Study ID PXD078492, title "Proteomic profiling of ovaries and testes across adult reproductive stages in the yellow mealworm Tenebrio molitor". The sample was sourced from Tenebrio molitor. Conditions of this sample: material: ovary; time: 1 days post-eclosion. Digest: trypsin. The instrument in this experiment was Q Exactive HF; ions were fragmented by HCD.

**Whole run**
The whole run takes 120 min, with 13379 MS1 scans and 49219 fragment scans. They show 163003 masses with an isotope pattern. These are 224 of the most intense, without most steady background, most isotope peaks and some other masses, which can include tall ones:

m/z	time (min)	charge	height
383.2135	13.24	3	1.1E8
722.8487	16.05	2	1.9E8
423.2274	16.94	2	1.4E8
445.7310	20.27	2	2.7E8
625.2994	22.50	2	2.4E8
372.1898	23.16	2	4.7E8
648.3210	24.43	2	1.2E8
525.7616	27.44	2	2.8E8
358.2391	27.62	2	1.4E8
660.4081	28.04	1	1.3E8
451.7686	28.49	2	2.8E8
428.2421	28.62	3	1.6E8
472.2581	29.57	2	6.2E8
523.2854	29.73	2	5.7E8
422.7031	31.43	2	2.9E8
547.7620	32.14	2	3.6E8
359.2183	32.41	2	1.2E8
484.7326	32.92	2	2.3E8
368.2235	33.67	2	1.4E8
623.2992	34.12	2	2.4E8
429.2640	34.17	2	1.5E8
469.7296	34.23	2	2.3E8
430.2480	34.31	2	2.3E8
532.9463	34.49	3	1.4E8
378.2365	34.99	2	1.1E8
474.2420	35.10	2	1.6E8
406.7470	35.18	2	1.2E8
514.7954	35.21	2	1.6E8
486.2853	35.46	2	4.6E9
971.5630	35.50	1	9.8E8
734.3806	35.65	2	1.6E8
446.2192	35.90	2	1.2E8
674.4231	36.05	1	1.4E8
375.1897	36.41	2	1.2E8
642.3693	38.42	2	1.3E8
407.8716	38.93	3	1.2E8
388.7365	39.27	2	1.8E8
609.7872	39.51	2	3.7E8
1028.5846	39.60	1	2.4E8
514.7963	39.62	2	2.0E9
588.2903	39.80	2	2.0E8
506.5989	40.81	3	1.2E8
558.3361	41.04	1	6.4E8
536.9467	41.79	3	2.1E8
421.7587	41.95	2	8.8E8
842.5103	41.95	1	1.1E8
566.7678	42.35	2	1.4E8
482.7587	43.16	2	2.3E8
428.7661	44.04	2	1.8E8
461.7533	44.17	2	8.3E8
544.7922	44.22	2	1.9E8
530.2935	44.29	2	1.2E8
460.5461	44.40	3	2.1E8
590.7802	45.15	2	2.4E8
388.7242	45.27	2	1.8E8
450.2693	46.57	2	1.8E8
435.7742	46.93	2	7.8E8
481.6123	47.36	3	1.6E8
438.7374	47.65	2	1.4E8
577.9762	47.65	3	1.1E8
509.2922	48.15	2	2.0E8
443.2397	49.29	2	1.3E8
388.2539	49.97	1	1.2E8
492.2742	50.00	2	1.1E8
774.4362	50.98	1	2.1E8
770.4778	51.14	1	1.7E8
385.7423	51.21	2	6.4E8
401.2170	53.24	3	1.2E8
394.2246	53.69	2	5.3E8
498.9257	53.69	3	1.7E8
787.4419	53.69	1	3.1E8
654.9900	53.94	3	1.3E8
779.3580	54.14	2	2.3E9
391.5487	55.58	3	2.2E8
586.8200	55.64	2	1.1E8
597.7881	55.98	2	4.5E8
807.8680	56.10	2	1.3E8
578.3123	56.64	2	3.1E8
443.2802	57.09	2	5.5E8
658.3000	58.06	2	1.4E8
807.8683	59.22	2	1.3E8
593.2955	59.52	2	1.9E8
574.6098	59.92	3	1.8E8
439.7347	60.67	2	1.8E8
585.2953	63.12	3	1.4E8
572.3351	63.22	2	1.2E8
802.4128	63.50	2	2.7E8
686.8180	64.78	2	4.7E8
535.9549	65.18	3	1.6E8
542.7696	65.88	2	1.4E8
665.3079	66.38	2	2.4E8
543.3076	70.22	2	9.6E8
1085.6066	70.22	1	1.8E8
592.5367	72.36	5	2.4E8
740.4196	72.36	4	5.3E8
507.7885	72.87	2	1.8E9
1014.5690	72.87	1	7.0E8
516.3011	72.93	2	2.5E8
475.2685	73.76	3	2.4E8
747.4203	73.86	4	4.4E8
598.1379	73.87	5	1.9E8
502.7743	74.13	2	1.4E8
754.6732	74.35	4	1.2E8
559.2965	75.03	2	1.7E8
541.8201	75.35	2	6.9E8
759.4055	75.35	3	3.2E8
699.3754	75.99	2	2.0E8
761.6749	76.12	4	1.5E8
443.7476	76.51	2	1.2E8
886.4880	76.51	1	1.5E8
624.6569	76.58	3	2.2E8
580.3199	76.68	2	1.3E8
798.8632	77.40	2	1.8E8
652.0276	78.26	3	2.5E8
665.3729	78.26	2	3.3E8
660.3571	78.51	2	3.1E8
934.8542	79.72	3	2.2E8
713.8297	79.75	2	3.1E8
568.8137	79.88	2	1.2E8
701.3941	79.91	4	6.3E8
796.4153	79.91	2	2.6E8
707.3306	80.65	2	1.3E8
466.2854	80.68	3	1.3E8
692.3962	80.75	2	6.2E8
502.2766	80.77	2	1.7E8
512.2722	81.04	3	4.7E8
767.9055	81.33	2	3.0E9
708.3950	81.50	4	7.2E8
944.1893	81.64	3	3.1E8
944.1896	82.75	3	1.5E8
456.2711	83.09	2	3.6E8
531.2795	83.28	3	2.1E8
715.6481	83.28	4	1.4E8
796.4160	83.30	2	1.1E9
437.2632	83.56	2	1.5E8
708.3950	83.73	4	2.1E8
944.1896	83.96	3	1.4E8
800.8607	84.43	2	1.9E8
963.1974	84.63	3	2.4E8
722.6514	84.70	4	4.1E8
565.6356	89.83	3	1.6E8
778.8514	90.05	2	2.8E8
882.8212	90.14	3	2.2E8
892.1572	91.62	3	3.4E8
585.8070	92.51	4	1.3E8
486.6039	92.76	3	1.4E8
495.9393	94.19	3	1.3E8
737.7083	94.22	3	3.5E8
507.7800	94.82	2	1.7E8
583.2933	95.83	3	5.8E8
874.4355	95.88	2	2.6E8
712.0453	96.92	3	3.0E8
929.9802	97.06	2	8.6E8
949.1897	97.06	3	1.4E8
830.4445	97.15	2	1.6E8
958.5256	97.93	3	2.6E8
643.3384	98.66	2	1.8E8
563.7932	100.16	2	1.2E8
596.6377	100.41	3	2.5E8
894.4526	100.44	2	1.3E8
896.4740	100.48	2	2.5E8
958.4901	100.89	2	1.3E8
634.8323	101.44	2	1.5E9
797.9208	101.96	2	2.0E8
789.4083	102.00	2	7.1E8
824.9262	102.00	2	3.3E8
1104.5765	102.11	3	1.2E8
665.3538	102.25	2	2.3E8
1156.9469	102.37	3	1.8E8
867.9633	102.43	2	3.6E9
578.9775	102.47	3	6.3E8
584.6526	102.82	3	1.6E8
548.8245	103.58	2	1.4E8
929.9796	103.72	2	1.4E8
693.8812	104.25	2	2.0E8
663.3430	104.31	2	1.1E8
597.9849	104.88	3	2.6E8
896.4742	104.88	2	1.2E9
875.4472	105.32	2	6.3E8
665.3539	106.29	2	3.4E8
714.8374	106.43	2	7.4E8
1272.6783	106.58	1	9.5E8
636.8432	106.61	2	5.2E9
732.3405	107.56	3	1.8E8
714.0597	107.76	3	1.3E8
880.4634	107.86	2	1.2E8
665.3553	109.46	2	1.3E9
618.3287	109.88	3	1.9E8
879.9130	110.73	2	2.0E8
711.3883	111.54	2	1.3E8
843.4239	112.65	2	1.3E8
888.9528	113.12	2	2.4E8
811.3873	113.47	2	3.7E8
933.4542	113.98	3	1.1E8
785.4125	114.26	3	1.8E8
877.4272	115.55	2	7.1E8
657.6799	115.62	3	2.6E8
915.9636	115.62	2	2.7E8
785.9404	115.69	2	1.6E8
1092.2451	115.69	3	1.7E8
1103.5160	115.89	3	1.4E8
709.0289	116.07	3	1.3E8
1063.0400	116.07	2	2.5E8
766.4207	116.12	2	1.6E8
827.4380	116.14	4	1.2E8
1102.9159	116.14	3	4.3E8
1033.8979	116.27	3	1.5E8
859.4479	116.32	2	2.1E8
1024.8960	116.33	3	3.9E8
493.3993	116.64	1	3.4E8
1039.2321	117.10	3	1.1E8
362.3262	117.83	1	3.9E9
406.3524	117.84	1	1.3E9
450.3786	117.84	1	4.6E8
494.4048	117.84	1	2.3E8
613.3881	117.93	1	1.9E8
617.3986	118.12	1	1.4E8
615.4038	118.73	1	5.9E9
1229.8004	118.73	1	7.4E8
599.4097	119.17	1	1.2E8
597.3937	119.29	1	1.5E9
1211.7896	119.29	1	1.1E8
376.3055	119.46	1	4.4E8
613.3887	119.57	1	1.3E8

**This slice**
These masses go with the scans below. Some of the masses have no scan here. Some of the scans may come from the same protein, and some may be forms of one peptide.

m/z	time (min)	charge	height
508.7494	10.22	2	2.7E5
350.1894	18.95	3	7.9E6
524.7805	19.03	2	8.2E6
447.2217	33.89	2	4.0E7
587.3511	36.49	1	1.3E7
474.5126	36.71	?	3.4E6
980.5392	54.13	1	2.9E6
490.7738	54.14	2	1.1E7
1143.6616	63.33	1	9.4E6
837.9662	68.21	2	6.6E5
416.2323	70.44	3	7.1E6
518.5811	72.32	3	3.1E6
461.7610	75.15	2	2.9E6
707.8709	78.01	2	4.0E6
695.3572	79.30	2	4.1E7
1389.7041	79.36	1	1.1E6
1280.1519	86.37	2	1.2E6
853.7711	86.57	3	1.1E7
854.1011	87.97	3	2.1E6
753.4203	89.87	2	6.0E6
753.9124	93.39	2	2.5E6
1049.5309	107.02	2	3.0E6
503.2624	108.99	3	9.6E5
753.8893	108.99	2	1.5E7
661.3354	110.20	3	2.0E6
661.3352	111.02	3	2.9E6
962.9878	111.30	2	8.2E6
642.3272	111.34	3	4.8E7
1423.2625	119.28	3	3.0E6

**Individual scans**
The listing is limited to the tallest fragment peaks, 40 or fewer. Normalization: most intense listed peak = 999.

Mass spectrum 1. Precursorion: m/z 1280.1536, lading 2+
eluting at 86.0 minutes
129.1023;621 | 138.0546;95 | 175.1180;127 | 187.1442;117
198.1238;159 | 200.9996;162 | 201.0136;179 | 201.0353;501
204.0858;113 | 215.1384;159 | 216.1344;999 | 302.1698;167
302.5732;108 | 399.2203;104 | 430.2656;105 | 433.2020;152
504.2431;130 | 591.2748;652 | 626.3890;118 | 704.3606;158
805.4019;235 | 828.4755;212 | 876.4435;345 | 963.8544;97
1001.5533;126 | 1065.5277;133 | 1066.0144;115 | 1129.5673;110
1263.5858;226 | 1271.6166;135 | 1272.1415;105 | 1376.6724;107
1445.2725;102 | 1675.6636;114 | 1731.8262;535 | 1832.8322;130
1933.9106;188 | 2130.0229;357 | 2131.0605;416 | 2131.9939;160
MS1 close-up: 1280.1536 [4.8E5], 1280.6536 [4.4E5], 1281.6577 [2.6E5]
Peptide: TLSKPVTTPEEIC[Carbamidomethyl]QVATISANGDK 99%
Ion assignments: 433.20 y_4, 504.24 y_5, 591.27 y_6, 704.36 y_7, 805.40 y_8, 876.44 y_9, 1263.59 y_12, 1376.67 y_13, 1731.83 y_16, 1933.91 y_18, 2130.02 y_20, 1065.53 y_20^2, 1129.57 y_21^2, 215.14 b_2, 302.17 b_3, 430.27 b_4, 626.39 b_6, 828.48 b_8, 129.10 y_1-18, 187.14 a_2, 1271.62 prec-17^2, 198.12 internal SK-18, 216.13 internal SK, 399.22 internal PVTT

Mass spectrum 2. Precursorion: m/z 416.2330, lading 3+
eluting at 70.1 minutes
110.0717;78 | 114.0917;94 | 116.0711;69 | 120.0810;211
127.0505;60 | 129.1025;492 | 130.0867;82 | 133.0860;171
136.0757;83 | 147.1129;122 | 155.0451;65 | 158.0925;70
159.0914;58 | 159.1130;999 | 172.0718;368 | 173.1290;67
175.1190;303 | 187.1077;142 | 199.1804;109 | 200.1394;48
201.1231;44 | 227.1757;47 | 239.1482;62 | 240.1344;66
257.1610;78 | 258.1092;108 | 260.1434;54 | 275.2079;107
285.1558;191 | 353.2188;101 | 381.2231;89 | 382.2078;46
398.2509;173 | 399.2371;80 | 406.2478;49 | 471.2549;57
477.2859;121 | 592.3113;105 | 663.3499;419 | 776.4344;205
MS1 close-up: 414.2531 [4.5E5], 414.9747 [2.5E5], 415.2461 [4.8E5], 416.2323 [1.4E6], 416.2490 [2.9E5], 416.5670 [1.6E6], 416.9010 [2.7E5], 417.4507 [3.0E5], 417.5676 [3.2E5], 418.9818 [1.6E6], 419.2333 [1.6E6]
Peptide: SVGNLIADAMKK 99%
Ion assignments: 147.11 y_1, 275.21 y_2, 406.25 y_3, 477.29 y_4, 239.15 y_4^2, 592.31 y_5, 663.35 y_6, 776.43 y_7, 187.11 b_2, 471.25 b_5, 129.10 y_1-18, 130.09 y_1-17, 159.11 a_2, 172.07 internal GN, 199.18 internal LI-28, 227.18 internal LI, 258.11 internal ADA, 260.14 internal MK, 285.16 internal GNL

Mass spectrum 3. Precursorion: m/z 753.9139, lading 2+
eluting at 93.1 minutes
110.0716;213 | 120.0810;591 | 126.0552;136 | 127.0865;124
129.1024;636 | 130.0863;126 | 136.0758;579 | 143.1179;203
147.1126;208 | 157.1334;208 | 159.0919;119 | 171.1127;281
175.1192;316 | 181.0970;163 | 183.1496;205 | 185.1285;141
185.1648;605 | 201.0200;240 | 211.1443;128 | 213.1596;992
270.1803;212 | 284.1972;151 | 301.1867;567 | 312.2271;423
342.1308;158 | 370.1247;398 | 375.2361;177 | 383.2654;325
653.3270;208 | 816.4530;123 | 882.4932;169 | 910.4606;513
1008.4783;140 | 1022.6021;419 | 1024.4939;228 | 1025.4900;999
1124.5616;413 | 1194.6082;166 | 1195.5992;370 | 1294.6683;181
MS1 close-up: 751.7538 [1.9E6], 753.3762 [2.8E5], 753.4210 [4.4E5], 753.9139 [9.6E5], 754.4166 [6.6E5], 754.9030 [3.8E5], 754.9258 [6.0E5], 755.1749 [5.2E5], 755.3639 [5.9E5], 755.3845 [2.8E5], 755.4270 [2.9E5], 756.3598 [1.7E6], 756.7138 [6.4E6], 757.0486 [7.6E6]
Peptide: VLVAVN[Deamidated]GTVYDVTR 99%
Ion assignments: 175.12 y_1, 375.24 y_3, 653.33 y_5, 910.46 y_8, 1025.49 y_9, 1124.56 y_10, 1195.60 y_11, 1294.67 y_12, 213.16 b_2, 312.23 b_3, 383.27 b_4, 185.16 a_2, 143.12 internal VA-28, 171.11 internal VA, 270.18 internal VAV, 284.20 internal LVA, 136.08 imm. Y

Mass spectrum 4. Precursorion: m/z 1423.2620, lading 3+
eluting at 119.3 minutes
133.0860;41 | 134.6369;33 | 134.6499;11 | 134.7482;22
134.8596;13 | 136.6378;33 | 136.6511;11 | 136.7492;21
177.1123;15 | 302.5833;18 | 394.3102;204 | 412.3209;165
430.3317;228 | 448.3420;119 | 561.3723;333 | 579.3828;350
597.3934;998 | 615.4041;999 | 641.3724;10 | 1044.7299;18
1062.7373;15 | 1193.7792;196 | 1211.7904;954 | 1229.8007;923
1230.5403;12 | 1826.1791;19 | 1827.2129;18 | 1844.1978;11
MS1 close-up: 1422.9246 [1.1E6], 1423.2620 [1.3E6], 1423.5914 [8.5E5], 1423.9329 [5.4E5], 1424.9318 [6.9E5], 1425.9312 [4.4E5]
Peptide: no confident match

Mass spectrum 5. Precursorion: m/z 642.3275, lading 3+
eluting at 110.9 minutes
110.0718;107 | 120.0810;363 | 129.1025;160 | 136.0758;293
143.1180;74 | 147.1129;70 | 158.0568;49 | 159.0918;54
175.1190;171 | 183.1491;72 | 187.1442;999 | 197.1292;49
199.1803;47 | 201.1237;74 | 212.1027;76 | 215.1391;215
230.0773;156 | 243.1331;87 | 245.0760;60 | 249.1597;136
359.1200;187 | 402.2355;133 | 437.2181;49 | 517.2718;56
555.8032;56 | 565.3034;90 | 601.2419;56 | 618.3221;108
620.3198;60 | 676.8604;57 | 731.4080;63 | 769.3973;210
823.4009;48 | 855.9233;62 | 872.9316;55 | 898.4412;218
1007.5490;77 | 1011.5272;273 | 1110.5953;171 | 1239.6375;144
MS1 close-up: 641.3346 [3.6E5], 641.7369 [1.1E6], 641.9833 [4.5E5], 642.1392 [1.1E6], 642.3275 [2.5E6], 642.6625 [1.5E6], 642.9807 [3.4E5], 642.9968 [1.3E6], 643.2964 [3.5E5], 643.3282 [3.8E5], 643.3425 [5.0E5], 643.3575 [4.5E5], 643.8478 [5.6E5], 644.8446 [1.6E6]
Peptide: TLNDELEVIEGFKFDR 99%
Ion assignments: 175.12 y_1, 437.22 y_3, 565.30 y_4, 769.40 y_6, 898.44 y_7, 1011.53 y_8, 1110.60 y_9, 555.80 y_9^2, 1239.64 y_10, 620.32 y_10^2, 676.86 y_11^2, 855.92 y_14^2, 215.14 b_2, 197.13 b_2-18, 187.14 a_2, 230.08 internal ND, 243.13 internal EL, 245.08 internal DE, 359.12 internal NDE, 120.08 imm. F

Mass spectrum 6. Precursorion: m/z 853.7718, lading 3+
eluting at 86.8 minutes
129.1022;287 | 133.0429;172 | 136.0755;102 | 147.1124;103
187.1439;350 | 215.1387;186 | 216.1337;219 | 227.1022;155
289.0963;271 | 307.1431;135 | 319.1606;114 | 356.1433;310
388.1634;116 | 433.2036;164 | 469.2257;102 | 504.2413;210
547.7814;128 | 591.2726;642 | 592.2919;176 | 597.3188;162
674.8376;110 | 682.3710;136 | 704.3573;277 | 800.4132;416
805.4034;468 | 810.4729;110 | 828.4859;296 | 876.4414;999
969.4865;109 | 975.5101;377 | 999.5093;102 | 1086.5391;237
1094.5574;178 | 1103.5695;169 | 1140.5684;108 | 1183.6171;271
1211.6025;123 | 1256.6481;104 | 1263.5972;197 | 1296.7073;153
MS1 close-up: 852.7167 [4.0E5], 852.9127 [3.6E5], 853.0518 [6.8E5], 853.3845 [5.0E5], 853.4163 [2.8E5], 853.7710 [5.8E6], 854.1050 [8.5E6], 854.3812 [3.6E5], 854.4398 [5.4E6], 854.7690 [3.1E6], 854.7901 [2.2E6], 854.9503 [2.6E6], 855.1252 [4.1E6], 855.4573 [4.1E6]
Same neutral mass as scan 1, in a different charge state. Recurring here: that scan's b_8, y_4, y_5, y_6, y_7, y_8, y_9 and y_12.
Peptide: TLSKPVTTPEEIC[Carbamidomethyl]QVATISANGDK 99%
Ion assignments: 147.11 y_1, 319.16 y_3, 433.20 y_4, 504.24 y_5, 591.27 y_6, 704.36 y_7, 805.40 y_8, 876.44 y_9, 975.51 y_10, 1103.57 y_11, 1263.60 y_12, 215.14 b_2, 828.49 b_8, 1183.62 b_11, 1296.71 b_12, 129.10 y_1-18, 1086.54 y_11-17, 810.47 b_8-18, 187.14 a_2, 216.13 internal SK, 227.10 internal PE, 289.10 internal C[Carbamidomethyl]Q, 356.14 internal PEE, 388.16 internal C[Carbamidomethyl]QV, 469.23 internal PEEI, 133.04 imm. C(cam)

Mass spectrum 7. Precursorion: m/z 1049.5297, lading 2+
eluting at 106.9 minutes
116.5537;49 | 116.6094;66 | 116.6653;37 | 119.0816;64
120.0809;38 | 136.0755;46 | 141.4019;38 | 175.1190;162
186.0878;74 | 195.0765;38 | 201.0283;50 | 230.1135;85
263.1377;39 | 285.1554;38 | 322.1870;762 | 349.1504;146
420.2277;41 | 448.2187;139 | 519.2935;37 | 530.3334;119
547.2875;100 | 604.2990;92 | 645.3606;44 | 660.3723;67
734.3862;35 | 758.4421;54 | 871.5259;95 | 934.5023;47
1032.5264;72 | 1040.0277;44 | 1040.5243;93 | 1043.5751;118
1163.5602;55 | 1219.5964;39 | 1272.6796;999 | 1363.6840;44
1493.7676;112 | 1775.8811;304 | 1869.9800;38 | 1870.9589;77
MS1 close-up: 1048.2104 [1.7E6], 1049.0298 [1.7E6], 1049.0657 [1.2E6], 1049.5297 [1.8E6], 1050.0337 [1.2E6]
Peptide: WFGGRPVYAELSPVTDFR via the M+1 peak 85% / none of these 15%
Ion assignments: 175.12 y_1, 322.19 y_2, 734.39 y_6, 934.50 y_8, 1493.77 y_13, 604.30 b_5, 1163.56 b_10, 1363.68 b_12, 1775.88 b_16, 1040.03 prec-18^2, 1040.52 prec-17^2, 120.08 imm. F, 136.08 imm. Y

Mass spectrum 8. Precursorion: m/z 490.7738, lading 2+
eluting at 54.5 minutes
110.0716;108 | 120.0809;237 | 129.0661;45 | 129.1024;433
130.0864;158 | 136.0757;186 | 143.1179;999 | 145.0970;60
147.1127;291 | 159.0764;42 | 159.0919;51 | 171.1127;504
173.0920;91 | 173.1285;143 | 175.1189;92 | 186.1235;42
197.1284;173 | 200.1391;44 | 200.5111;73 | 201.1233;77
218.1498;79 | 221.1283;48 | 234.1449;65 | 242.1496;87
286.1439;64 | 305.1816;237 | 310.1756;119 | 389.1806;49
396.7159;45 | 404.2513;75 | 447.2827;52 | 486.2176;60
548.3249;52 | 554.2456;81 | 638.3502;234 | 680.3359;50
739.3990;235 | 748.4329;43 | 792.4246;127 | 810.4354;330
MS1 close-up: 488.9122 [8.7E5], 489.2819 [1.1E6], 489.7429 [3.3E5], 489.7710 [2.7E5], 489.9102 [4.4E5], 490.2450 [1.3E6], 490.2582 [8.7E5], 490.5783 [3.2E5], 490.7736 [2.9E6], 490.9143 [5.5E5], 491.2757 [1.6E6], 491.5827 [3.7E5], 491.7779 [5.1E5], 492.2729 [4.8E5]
Peptide: GLATFSVSAK 99%
Ion assignments: 147.11 y_1, 218.15 y_2, 305.18 y_3, 404.25 y_4, 638.35 y_6, 739.40 y_7, 810.44 y_8, 171.11 b_2, 242.15 b_3, 129.10 y_1-18, 130.09 y_1-17, 200.14 y_2-18, 201.12 y_2-17, 792.42 y_8-18, 396.72 y_8-18^2, 143.12 a_2, 145.10 internal AT-28, 159.08 internal SA, 173.09 internal AT, 120.08 imm. F

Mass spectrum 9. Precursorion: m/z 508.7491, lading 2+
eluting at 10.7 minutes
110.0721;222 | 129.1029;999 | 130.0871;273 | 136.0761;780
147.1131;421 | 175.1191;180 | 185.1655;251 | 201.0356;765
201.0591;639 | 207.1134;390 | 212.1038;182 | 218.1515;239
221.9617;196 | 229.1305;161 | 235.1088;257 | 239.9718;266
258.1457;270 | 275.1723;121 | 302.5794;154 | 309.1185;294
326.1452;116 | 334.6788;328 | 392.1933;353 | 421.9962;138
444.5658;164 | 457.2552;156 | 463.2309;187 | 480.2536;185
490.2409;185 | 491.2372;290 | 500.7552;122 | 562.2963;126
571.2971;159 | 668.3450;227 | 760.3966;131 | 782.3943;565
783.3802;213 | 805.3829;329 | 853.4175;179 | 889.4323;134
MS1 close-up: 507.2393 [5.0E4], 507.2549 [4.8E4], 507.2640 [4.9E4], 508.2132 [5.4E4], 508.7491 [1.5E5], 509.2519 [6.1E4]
Peptide: YAGGPGGPAGGR 95%
Ion assignments: 175.12 y_1, 457.26 y_5, 571.30 y_7, 668.35 y_8, 334.68 y_8^2, 782.39 y_10, 235.11 b_2, 207.11 a_2, 212.10 internal GGP, 136.08 imm. Y

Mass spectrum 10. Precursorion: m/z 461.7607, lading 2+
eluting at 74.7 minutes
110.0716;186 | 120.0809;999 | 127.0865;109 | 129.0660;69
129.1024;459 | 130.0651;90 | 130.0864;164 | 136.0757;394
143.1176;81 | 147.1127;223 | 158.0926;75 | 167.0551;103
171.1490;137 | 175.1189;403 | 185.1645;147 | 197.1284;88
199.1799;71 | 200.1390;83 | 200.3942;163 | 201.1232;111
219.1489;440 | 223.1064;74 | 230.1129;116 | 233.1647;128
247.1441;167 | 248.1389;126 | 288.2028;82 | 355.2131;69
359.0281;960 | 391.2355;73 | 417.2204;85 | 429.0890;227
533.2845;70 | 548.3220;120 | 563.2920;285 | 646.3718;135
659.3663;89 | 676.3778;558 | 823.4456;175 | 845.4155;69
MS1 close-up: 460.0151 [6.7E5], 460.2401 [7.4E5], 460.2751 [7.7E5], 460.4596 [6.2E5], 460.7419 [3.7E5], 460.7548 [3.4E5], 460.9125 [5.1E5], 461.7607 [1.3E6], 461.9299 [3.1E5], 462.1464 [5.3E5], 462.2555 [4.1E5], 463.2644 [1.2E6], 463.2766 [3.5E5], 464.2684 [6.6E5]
Peptide: VFLTTWR 95%
Ion assignments: 175.12 y_1, 563.29 y_4, 676.38 y_5, 823.45 y_6, 247.14 b_2, 158.09 y_1-17, 219.15 a_2, 120.08 imm. F

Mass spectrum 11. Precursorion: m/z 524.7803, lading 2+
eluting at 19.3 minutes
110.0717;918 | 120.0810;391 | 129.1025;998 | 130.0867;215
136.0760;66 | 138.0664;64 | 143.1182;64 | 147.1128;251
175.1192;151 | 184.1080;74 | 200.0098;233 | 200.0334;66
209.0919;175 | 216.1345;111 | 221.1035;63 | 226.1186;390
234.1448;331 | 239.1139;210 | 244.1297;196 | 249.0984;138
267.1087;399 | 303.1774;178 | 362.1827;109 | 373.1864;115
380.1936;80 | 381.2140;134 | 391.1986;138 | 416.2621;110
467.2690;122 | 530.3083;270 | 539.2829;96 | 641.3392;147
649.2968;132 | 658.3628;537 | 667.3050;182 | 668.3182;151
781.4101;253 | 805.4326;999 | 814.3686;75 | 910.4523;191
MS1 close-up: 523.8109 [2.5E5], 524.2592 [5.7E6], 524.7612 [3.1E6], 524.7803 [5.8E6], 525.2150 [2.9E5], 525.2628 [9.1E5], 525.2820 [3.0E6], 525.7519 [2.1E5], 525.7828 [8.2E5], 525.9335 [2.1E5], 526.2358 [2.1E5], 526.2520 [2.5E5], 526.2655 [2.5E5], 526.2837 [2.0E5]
Peptide: DKFQNIGAR 99%
Ion assignments: 175.12 y_1, 303.18 y_3, 416.26 y_4, 530.31 y_5, 658.36 y_6, 805.43 y_7, 467.27 y_8^2, 244.13 b_2, 391.20 b_3, 641.34 y_6-17, 226.12 b_2-18, 373.19 b_3-18, 216.13 a_2, 120.08 imm. F

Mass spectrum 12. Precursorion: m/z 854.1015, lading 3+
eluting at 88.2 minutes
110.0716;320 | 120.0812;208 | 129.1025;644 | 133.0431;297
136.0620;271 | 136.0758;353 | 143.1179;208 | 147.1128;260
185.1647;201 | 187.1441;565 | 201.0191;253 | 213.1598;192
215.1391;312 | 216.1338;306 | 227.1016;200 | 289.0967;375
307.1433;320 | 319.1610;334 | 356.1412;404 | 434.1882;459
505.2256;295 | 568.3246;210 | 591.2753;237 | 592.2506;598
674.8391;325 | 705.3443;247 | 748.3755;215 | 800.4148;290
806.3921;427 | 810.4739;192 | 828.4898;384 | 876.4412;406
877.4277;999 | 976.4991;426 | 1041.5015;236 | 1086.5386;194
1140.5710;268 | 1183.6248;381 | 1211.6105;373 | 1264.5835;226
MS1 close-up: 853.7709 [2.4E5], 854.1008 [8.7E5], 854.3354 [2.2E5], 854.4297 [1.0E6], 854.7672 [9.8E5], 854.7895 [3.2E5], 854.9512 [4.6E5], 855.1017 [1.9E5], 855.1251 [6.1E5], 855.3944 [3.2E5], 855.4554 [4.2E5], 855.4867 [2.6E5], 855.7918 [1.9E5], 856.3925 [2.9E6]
Compared with scan 6, the neutral mass is about 0.99 Da heavier. Shared peaks include that scan's b_2, b_8, b_11, y_1 and y_3. Moved by the same mass: that scan's y_4 to 434.19, y_5 to 505.23, y_7 to 705.34, y_8 to 806.39, y_9 to 877.43.
Peptide: TLSKPVTTPEEIC[Carbamidomethyl]QVATISAN[Deamidated]GDK 99%
Ion assignments: 147.11 y_1, 319.16 y_3, 434.19 y_4, 505.23 y_5, 705.34 y_7, 806.39 y_8, 877.43 y_9, 976.50 y_10, 1264.58 y_12, 215.14 b_2, 828.49 b_8, 1183.62 b_11, 129.10 y_1-18, 1086.54 y_11-18, 810.47 b_8-18, 187.14 a_2, 216.13 internal SK, 227.10 internal PE, 289.10 internal C[Carbamidomethyl]Q, 133.04 imm. C(cam)

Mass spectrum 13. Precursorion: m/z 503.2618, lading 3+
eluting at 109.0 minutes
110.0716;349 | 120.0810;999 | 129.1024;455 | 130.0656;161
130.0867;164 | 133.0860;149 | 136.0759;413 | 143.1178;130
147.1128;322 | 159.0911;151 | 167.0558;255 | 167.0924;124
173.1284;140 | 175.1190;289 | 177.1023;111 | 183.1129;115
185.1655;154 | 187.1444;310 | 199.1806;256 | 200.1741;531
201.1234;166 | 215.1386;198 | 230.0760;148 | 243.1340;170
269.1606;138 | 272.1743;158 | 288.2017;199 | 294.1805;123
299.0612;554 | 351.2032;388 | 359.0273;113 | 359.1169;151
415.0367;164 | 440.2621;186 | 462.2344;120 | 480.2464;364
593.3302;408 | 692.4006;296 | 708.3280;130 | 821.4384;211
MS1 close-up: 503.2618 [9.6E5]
Peptide: TLNDELEVIEGFK via the M+1 peak 99%
Ion assignments: 147.11 y_1, 294.18 y_2, 351.20 y_3, 480.25 y_4, 593.33 y_5, 692.40 y_6, 821.44 y_7, 215.14 b_2, 129.10 y_1-18, 130.09 y_1-17, 462.23 y_4-18, 187.14 a_2, 120.08 imm. F

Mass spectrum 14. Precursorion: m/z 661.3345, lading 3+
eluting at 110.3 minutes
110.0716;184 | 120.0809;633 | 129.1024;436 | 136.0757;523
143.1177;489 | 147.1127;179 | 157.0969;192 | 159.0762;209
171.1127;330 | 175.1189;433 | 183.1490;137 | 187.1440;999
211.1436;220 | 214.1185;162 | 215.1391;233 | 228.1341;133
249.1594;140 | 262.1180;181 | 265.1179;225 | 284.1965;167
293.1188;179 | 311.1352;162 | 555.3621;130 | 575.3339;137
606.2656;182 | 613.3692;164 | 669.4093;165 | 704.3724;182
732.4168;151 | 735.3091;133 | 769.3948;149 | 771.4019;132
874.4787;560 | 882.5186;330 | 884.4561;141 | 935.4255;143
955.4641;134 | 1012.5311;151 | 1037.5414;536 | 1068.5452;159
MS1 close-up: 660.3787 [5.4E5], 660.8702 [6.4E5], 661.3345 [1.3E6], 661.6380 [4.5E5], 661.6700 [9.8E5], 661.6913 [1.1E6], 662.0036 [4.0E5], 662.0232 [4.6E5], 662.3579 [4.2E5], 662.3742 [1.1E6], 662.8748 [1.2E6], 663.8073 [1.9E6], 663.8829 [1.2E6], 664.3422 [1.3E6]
Peptide: TLNDELEVIE[Carbamidomethyl]GFKFDR 35% / none of these 65%
Ion assignments: 175.12 y_1, 769.39 y_6, 955.46 y_7, 1068.55 y_8, 215.14 b_2, 187.14 a_2, 120.08 imm. F

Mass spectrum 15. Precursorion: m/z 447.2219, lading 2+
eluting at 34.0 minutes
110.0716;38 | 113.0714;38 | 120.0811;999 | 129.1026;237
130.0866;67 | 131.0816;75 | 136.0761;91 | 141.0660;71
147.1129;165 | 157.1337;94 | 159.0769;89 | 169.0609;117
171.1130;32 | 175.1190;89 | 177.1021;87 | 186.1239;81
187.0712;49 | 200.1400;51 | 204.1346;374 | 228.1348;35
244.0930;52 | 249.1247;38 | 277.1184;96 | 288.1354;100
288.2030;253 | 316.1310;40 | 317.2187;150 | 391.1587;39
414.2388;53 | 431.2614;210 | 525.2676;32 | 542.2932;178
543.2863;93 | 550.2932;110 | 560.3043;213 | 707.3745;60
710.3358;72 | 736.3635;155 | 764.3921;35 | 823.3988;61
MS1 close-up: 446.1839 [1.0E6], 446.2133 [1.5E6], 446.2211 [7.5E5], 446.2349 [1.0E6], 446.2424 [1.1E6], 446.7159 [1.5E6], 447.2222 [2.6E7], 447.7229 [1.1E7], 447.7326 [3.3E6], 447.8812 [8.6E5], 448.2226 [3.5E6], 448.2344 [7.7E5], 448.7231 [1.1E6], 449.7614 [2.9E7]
Peptide: EGFENLGK 99%
Ion assignments: 147.11 y_1, 204.13 y_2, 317.22 y_3, 431.26 y_4, 560.30 y_5, 707.37 y_6, 764.39 y_7, 187.07 b_2, 129.10 y_1-18, 130.09 y_1-17, 186.12 y_2-18, 414.24 y_4-17, 542.29 y_5-18, 169.06 b_2-18, 316.13 b_3-18, 159.08 a_2, 171.11 internal LG, 200.14 internal NL-28, 228.13 internal NL, 244.09 internal EN, 249.12 internal FE-28, 277.12 internal FE, 391.16 internal FEN, 120.08 imm. F

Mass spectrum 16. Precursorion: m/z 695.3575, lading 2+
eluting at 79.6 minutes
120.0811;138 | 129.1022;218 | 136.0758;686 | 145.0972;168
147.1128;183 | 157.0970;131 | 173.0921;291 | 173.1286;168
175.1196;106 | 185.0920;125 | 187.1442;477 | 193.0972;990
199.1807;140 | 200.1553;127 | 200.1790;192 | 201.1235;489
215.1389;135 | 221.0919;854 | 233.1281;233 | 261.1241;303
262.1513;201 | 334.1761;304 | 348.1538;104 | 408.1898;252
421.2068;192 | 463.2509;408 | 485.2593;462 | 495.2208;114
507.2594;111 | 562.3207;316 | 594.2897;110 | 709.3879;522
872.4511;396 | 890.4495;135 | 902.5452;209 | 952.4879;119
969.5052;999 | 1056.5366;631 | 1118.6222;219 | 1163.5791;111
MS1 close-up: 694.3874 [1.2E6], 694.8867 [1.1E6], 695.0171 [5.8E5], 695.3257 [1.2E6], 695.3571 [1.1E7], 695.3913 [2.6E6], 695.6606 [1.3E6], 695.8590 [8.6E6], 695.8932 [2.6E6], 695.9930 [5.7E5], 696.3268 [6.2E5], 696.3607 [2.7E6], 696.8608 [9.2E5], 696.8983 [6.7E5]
Peptide: GYISPYFVNTTK 99%
Ion assignments: 147.11 y_1, 463.25 y_4, 562.32 y_5, 709.39 y_6, 872.45 y_7, 969.51 y_8, 485.26 y_8^2, 1056.54 y_9, 221.09 b_2, 334.18 b_3, 421.21 b_4, 129.10 y_1-18, 193.10 a_2, 157.10 internal SP-28, 173.13 internal IS-28, 185.09 internal SP, 201.12 internal IS, 233.13 internal PY-28, 261.12 internal PY, 348.15 internal SPY, 408.19 internal PYF, 495.22 internal SPYF, 507.26 internal PYFV, 120.08 imm. F, 136.08 imm. Y

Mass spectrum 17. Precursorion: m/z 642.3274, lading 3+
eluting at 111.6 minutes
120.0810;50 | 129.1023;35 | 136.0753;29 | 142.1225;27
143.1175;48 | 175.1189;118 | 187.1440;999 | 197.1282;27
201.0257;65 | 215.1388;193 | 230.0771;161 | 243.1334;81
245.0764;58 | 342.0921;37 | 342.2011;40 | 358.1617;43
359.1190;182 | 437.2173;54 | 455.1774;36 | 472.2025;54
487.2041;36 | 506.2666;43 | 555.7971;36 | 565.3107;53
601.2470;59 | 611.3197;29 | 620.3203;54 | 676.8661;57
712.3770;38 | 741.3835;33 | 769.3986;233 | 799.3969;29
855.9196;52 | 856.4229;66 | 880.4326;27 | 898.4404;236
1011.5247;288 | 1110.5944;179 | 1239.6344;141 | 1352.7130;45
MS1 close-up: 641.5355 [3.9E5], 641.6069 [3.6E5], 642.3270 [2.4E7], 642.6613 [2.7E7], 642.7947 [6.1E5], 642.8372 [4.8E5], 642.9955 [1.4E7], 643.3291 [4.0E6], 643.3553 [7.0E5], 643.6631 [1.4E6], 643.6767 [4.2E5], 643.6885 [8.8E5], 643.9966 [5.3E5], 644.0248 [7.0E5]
Same precursor as scan 5. The peaks in common include scan 5's y_7, y_8, y_9, y_9^2, y_10, y_10^2, y_11^2 and y_14^2.
Peptide: TLNDELEVIEGFKFDR 99%
Ion assignments: 175.12 y_1, 437.22 y_3, 565.31 y_4, 712.38 y_5, 769.40 y_6, 898.44 y_7, 1011.52 y_8, 506.27 y_8^2, 1110.59 y_9, 555.80 y_9^2, 1239.63 y_10, 620.32 y_10^2, 1352.71 y_11, 676.87 y_11^2, 741.38 y_12^2, 855.92 y_14^2, 215.14 b_2, 880.43 y_7-18, 611.32 y_10-18^2, 197.13 b_2-18, 187.14 a_2, 230.08 internal ND, 243.13 internal EL, 245.08 internal DE, 342.20 internal LEV, 358.16 internal DEL, 359.12 internal NDE, 472.20 internal LNDE, 487.20 internal DELE, 120.08 imm. F, 856.42 y_14^2 iso1

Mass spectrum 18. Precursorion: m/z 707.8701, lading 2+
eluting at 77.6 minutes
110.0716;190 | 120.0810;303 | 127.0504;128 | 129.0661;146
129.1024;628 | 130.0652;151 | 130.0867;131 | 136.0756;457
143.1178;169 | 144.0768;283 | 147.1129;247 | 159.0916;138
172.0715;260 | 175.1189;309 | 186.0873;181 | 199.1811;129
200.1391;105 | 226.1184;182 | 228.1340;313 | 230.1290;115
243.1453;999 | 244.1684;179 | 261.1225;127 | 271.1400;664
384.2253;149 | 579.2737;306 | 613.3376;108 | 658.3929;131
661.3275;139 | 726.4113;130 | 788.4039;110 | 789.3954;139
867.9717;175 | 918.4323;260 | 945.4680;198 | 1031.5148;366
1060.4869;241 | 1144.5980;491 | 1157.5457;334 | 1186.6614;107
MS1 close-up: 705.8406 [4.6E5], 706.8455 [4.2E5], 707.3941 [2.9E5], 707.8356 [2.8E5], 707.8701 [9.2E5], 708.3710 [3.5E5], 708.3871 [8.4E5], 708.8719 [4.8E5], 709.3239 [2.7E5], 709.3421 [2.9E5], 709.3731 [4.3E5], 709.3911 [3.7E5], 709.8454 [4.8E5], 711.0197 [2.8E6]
Peptide: [Carbamidomethyl]-NVIIEQSWGSPK 85% / none of these 15%
Ion assignments: 147.11 y_1, 244.17 y_2, 661.33 y_6, 789.40 y_7, 918.43 y_8, 1031.51 y_9, 1144.60 y_10, 172.07 b_1, 271.14 b_2, 384.23 b_3, 129.10 y_1-18, 130.09 y_1-17, 613.34 y_11-18^2, 144.08 a_1, 243.15 a_2, 159.09 imm. W

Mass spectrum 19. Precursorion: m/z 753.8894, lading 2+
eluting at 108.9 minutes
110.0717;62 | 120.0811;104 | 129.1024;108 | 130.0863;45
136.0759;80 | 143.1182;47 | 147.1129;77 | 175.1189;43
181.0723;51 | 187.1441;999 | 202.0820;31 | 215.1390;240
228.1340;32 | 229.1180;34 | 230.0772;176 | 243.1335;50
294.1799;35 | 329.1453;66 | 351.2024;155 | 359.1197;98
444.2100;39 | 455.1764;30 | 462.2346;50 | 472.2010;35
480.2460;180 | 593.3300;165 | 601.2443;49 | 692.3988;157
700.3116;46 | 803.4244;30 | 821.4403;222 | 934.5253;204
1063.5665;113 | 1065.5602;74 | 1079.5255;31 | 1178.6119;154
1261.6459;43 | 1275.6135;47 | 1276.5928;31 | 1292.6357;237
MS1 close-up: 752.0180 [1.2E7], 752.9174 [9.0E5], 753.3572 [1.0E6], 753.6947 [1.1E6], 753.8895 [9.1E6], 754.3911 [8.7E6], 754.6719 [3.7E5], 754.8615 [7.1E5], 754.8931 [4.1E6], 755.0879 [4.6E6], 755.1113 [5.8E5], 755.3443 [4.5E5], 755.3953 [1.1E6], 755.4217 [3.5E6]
Compared with scan 17, this peptide measures about 418.20 Da lighter. Shared peaks include scan 17's b_2. Shifted by that mass: scan 17's y_4 to 147.11 (y_1 here), y_5 to 294.18 (y_2 here), y_6 to 351.20 (y_3 here), y_7 to 480.25 (y_4 here), y_8 to 593.33 (y_5 here).
Peptide: TLNDELEVIEGFK 99%
Ion assignments: 147.11 y_1, 294.18 y_2, 351.20 y_3, 480.25 y_4, 593.33 y_5, 692.40 y_6, 821.44 y_7, 934.53 y_8, 1063.57 y_9, 1292.64 y_11, 215.14 b_2, 444.21 b_4, 129.10 y_1-18, 130.09 y_1-17, 462.23 y_4-18, 803.42 y_7-18, 1275.61 y_11-17, 187.14 a_2, 202.08 internal ND-28, 228.13 internal LN, 229.12 internal EV, 230.08 internal ND, 243.13 internal EL, 359.12 internal NDE, 472.20 internal LNDE, 120.08 imm. F

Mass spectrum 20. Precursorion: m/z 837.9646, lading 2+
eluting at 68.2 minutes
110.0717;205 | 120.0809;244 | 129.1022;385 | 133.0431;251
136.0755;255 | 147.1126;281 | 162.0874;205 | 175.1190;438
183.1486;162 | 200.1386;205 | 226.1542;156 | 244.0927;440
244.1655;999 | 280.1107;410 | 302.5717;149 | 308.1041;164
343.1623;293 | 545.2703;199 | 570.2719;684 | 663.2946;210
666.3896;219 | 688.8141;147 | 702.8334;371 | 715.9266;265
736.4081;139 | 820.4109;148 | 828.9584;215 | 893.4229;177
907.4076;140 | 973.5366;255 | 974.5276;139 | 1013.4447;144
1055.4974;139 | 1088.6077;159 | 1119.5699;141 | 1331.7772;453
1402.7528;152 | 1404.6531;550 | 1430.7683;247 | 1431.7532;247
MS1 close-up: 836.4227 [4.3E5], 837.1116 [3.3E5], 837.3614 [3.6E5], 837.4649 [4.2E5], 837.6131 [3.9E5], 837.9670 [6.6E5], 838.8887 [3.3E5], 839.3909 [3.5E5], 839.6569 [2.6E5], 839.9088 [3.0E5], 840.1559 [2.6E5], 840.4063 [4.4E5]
Peptide: QDVPISRPPEPTLPK via the M+1 peak 75% / none of these 25%
Ion assignments: 147.11 y_1, 244.17 y_2, 1331.78 y_12, 666.39 y_12^2, 715.93 y_13^2, 244.09 b_2, 343.16 b_3, 1119.57 b_10, 1430.77 b_13, 129.10 y_1-18, 226.15 y_2-18, 828.96 prec-17^2

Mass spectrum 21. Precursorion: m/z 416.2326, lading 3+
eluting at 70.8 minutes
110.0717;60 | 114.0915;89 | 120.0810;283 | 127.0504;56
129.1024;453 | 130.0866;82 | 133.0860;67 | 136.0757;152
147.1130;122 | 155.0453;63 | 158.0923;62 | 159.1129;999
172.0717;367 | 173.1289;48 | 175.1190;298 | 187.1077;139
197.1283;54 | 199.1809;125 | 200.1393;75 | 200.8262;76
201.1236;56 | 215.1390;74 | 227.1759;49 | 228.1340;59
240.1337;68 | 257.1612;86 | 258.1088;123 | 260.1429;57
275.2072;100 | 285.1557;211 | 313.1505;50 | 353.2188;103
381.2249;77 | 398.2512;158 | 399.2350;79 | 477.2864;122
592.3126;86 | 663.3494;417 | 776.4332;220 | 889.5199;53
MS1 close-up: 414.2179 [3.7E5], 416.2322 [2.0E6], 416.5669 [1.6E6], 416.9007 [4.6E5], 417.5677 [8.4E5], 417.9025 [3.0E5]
The same precursor as scan 2. The peaks in common include that scan's b_2, y_1, y_2, y_4, y_5, y_6 and y_7.
Peptide: SVGNLIADAMKK 99%
Ion assignments: 147.11 y_1, 275.21 y_2, 477.29 y_4, 592.31 y_5, 663.35 y_6, 776.43 y_7, 889.52 y_8, 187.11 b_2, 129.10 y_1-18, 130.09 y_1-17, 159.11 a_2, 258.11 internal ADA, 285.16 internal GNL

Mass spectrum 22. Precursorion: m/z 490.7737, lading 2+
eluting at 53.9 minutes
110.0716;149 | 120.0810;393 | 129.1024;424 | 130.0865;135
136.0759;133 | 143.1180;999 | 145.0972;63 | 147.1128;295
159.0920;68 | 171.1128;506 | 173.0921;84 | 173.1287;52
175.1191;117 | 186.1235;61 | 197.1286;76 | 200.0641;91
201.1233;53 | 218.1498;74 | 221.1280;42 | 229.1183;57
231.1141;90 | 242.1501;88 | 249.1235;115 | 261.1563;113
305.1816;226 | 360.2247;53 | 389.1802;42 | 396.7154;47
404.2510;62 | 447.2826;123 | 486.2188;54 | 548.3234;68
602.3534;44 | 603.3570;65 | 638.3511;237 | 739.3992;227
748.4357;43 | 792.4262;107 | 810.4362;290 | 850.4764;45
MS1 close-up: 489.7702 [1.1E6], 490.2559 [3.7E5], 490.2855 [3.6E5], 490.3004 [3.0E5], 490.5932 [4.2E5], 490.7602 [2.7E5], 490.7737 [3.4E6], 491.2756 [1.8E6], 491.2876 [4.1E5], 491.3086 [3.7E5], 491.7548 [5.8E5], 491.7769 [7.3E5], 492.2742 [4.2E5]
The same precursor as scan 8. The peaks in common include scan 8's b_3, y_1, y_2, y_3, y_4, y_6, y_7 and y_8.
Peptide: GLATFSVSAK 99%
Ion assignments: 147.11 y_1, 218.15 y_2, 305.18 y_3, 404.25 y_4, 638.35 y_6, 739.40 y_7, 810.44 y_8, 171.11 b_2, 242.15 b_3, 129.10 y_1-18, 130.09 y_1-17, 201.12 y_2-17, 792.43 y_8-18, 396.72 y_8-18^2, 143.12 a_2, 145.10 internal AT-28, 173.09 internal AT, 221.13 internal TF-28, 231.11 internal TF-18, 249.12 internal TF, 120.08 imm. F

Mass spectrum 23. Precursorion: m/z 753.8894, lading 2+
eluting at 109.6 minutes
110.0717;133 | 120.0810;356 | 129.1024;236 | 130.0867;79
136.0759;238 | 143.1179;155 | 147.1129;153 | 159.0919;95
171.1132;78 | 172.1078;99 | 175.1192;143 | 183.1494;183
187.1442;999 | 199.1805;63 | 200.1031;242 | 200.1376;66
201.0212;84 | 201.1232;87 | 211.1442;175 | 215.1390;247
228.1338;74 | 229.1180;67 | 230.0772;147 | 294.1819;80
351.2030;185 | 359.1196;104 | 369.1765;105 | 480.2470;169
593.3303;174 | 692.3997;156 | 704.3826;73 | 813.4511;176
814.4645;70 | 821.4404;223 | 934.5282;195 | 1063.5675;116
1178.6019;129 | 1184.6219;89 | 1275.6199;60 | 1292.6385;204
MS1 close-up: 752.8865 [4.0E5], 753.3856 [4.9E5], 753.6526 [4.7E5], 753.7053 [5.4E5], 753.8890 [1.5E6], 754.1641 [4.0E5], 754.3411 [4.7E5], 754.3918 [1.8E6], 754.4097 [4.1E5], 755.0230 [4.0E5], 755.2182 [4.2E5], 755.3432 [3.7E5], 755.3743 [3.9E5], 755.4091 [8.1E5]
Same precursor as scan 19. Shared peaks include that scan's y_3, y_4, y_5, y_6, y_7, y_8, y_9 and y_11.
Peptide: TLNDELEVIEGFK 99%
Ion assignments: 147.11 y_1, 294.18 y_2, 351.20 y_3, 480.25 y_4, 593.33 y_5, 692.40 y_6, 821.44 y_7, 934.53 y_8, 1063.57 y_9, 1178.60 y_10, 1292.64 y_11, 215.14 b_2, 129.10 y_1-18, 130.09 y_1-17, 1275.62 y_11-17, 187.14 a_2, 200.14 internal LN-28, 201.12 internal EV-28, 228.13 internal LN, 229.12 internal EV, 230.08 internal ND, 359.12 internal NDE, 120.08 imm. F

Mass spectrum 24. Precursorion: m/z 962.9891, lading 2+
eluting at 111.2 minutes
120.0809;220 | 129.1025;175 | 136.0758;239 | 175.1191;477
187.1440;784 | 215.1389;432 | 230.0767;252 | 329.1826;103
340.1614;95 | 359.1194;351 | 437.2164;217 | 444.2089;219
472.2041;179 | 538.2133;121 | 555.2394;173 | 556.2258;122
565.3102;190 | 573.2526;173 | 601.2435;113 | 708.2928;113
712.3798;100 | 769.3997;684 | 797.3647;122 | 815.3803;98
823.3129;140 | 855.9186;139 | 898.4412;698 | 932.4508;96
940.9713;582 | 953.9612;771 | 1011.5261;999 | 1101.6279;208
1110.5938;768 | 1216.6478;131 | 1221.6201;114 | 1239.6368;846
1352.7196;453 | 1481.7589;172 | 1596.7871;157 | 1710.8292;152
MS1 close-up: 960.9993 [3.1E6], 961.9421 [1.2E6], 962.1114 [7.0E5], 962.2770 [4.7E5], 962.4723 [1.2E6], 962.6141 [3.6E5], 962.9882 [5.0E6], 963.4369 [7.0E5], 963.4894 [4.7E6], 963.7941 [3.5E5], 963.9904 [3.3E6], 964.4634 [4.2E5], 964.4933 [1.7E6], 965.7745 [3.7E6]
Same neutral mass as scan 5, in a different charge state and at about the same time. Recurring here: that scan's y_3, y_4, y_6, y_7, y_8, y_9, y_10 and y_14^2.
Peptide: TLNDELEVIEGFKFDR 99%
Ion assignments: 175.12 y_1, 437.22 y_3, 565.31 y_4, 712.38 y_5, 769.40 y_6, 898.44 y_7, 1011.53 y_8, 1110.59 y_9, 1239.64 y_10, 1352.72 y_11, 1481.76 y_12, 1596.79 y_13, 1710.83 y_14, 855.92 y_14^2, 215.14 b_2, 329.18 b_3, 444.21 b_4, 573.25 b_5, 815.38 b_7, 1221.62 y_10-18, 555.24 b_5-18, 556.23 b_5-17, 797.36 b_7-18, 187.14 a_2, 230.08 internal ND, 359.12 internal NDE, 472.20 internal LNDE, 120.08 imm. F

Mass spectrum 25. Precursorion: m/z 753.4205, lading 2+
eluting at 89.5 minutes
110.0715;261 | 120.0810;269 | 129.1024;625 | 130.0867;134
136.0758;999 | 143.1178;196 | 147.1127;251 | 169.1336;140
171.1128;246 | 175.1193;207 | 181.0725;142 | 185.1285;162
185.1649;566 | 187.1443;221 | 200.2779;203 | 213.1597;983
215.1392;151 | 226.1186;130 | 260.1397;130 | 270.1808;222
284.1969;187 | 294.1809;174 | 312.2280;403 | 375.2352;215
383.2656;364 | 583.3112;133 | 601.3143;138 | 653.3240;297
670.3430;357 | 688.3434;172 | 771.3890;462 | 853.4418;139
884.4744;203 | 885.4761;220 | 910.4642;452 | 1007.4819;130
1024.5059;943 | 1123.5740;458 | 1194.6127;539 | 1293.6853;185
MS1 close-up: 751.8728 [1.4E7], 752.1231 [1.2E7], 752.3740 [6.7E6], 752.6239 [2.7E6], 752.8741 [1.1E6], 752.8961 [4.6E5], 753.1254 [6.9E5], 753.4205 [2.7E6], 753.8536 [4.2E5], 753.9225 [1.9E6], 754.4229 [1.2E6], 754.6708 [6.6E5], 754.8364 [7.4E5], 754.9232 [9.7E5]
Compared with scan 3, the neutral mass is about 0.99 Da lighter. Shared peaks include that scan's b_2, b_3, b_4, y_1, y_3, y_5 and y_8. Shifted by that mass: scan 3's y_9 to 1024.51, y_10 to 1123.57, y_11 to 1194.61, y_12 to 1293.69.
Peptide: VLVAVNGTVYDVTR 99%
Ion assignments: 175.12 y_1, 375.24 y_3, 653.32 y_5, 853.44 y_7, 910.46 y_8, 1024.51 y_9, 1123.57 y_10, 1194.61 y_11, 1293.69 y_12, 213.16 b_2, 312.23 b_3, 383.27 b_4, 1007.48 y_9-17, 185.16 a_2, 143.12 internal VA-28, 171.11 internal VA, 270.18 internal VAV, 284.20 internal LVA, 136.08 imm. Y

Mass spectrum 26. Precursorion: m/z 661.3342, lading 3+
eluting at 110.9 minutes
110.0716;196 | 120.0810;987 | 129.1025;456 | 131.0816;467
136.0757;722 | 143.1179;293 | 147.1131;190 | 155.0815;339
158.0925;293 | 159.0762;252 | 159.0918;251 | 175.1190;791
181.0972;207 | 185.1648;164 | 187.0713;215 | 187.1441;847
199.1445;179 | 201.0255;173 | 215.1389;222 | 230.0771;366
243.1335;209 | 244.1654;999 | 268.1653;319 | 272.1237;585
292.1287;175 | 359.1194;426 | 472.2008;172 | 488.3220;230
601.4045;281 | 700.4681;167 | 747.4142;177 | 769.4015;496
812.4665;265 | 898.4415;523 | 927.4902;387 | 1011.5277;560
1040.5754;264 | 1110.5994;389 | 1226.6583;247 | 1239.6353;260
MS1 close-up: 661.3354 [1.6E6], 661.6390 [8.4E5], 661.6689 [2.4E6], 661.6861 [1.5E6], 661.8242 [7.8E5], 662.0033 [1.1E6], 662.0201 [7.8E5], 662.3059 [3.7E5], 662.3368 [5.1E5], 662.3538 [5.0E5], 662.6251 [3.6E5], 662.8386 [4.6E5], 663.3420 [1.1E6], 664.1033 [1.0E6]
Peptide: [Carbamidomethyl]-TLNDELEVIEGFKFDR 20% / TLNDE[Carbamidomethyl]LEVIEGFKFDR 10% / TLND[Carbamidomethyl]ELEVIEGFKFDR 5% / none of these 65%
Localization is not certain.
Ion assignments (first sequence): 175.12 y_1, 769.40 y_6, 898.44 y_7, 1011.53 y_8, 1110.60 y_9, 1239.64 y_10, 159.08 b_1, 158.09 y_1-17, 131.08 a_1, 244.17 a_2, 187.07 internal EG, 215.14 internal EL-28, 230.08 internal ND, 243.13 internal EL, 359.12 internal NDE, 472.20 internal LNDE, 120.08 imm. F

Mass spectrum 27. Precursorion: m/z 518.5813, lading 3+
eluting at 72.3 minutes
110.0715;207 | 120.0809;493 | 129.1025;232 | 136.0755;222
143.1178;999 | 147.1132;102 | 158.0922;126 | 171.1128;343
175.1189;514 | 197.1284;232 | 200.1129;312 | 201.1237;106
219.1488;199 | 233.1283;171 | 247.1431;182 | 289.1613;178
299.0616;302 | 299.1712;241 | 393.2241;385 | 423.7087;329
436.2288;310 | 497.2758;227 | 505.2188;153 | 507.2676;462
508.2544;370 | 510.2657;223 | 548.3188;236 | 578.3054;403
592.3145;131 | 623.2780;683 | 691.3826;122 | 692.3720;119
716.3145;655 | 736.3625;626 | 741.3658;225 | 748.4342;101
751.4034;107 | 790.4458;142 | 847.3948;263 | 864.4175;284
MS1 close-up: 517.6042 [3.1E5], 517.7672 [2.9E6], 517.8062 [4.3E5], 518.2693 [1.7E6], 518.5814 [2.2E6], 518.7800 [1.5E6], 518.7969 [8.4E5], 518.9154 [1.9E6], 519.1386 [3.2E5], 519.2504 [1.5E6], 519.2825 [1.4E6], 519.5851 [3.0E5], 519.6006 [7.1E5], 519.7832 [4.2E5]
Peptide: HFYGPGGPYAAFGGR 99%
Ion assignments: 175.12 y_1, 289.16 y_3, 436.23 y_4, 507.27 y_5, 578.31 y_6, 741.37 y_7, 505.22 b_4, 716.31 b_7, 158.09 y_1-17, 110.07 imm. H, 120.08 imm. F, 136.08 imm. Y
Apparently also in the isolation window: GLQIDDFAR/2 at m/z 517.77, with 171.11 b_2, 299.17 b_3, 393.22 y_3, 508.25 y_4, 623.28 y_5, 736.36 y_6, 864.42 y_7

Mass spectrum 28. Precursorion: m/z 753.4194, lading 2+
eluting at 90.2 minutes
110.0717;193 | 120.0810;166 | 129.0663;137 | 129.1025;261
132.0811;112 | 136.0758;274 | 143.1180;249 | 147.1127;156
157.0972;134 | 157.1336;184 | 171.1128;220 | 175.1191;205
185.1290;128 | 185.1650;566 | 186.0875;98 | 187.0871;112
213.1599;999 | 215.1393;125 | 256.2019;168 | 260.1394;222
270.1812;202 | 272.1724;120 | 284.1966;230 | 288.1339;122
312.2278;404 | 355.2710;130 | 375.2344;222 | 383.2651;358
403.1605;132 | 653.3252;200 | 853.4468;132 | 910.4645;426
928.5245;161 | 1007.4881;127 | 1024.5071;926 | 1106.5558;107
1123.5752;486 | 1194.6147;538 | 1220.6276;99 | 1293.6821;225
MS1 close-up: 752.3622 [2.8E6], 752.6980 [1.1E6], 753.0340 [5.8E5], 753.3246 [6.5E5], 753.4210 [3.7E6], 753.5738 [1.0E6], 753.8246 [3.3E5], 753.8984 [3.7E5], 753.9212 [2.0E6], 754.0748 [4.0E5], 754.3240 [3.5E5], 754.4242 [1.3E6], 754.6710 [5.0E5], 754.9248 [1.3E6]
Same precursor as scan 25. Shared peaks include scan 25's y_3, y_5, y_7, y_8, y_9, y_10, y_11 and y_12.
Peptide: VLVAVNGTVYDVTR 99%
Ion assignments: 175.12 y_1, 375.23 y_3, 653.33 y_5, 853.45 y_7, 910.46 y_8, 1024.51 y_9, 1123.58 y_10, 1194.61 y_11, 1293.68 y_12, 213.16 b_2, 312.23 b_3, 383.27 b_4, 1007.49 y_9-17, 1106.56 y_10-17, 185.17 a_2, 355.27 a_4, 143.12 internal VA-28, 171.11 internal VA, 270.18 internal VAV, 284.20 internal LVA, 136.08 imm. Y

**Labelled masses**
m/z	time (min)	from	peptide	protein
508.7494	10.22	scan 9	YAGGPGGPAGGR	RNA helicase (A0A8J6LHC9)
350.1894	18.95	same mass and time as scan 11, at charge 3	DKFQNIGAR	Heat shock protein 60 (A0A8J6HYM6)
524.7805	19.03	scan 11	DKFQNIGAR	Heat shock protein 60 (A0A8J6HYM6)
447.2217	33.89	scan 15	EGFENLGK	Heat shock protein 60 (A0A8J6HYM6)
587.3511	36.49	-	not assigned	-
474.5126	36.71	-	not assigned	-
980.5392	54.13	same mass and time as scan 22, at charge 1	GLATFSVSAK	Translation initiation factor eIF2B subunit epsilon (A0A8J6LEW6)
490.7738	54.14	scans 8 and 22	GLATFSVSAK	Translation initiation factor eIF2B subunit epsilon (A0A8J6LEW6)
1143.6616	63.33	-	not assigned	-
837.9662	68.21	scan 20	QDVPISRPPEPTLPK via the M+1 peak (uncertain)	Translation initiation factor eIF2B subunit epsilon (A0A8J6LEW6), if the peptide is right
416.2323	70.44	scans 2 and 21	SVGNLIADAMKK	Heat shock protein 60 (A0A8J6HYM6)
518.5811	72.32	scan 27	HFYGPGGPYAAFGGR	Translation initiation factor eIF2B subunit epsilon (A0A8J6LEW6)
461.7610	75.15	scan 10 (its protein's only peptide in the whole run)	VFLTTWR	AP-1 complex subunit beta-1 (A0A8J6LD66) (rests on one peptide)
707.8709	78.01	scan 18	[Carbamidomethyl]-NVIIEQSWGSPK	Heat shock protein 60 (A0A8J6HYM6)
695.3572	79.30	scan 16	GYISPYFVNTTK	Heat shock protein 60 (A0A8J6HYM6)
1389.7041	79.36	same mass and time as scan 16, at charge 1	GYISPYFVNTTK	Heat shock protein 60 (A0A8J6HYM6)
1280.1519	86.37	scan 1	TLSKPVTTPEEIC[Carbamidomethyl]QVATISANGDK	Heat shock protein 60 (A0A8J6HYM6)
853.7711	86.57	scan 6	TLSKPVTTPEEIC[Carbamidomethyl]QVATISANGDK	Heat shock protein 60 (A0A8J6HYM6)
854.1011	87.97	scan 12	TLSKPVTTPEEIC[Carbamidomethyl]QVATISAN[Deamidated]GDK	Heat shock protein 60 (A0A8J6HYM6)
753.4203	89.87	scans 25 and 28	VLVAVNGTVYDVTR	Translation initiation factor eIF2B subunit epsilon (A0A8J6LEW6)
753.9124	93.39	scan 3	VLVAVN[Deamidated]GTVYDVTR	Translation initiation factor eIF2B subunit epsilon (A0A8J6LEW6)
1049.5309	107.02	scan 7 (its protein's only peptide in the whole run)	WFGGRPVYAELSPVTDFR via the M+1 peak	ABC-type glutathione-S-conjugate transporter (A0A8J6LBQ8) (rests on one peptide)
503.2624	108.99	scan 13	TLNDELEVIEGFK via the M+1 peak	Heat shock protein 60 (A0A8J6HYM6)
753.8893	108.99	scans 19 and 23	TLNDELEVIEGFK	Heat shock protein 60 (A0A8J6HYM6)
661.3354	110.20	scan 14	TLNDELEVIE[Carbamidomethyl]GFKFDR (only a guess)	Heat shock protein 60 (A0A8J6HYM6), if the peptide is right
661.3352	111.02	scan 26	[Carbamidomethyl]-TLNDELEVIEGFKFDR (only a guess)	Heat shock protein 60 (A0A8J6HYM6), if the peptide is right
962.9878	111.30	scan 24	TLNDELEVIEGFKFDR	Heat shock protein 60 (A0A8J6HYM6)
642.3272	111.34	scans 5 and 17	TLNDELEVIEGFKFDR	Heat shock protein 60 (A0A8J6HYM6)
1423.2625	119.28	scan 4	not assigned	-

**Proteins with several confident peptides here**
- Scans 1, 2, 5, 6, 11, 12, 13, 15, 16, 17, 18, 19, 21, 23 and 24: 8 peptides of Heat shock protein 60 (GEV33_000343, A0A8J6HYM6). These scans cover residues 61-72, 88-96, 126-133, 157-192 and 206-233 of its 236 residues. Scans 14 and 26 may belong here too.
- Scans 3, 8, 22, 25, 27 and 28: 3 peptides of Translation initiation factor eIF2B subunit epsilon (GEV33_005420, A0A8J6LEW6). These scans cover residues 703-716, 719-733 and 738-747 of its 811 residues. Scan 20 may belong here too.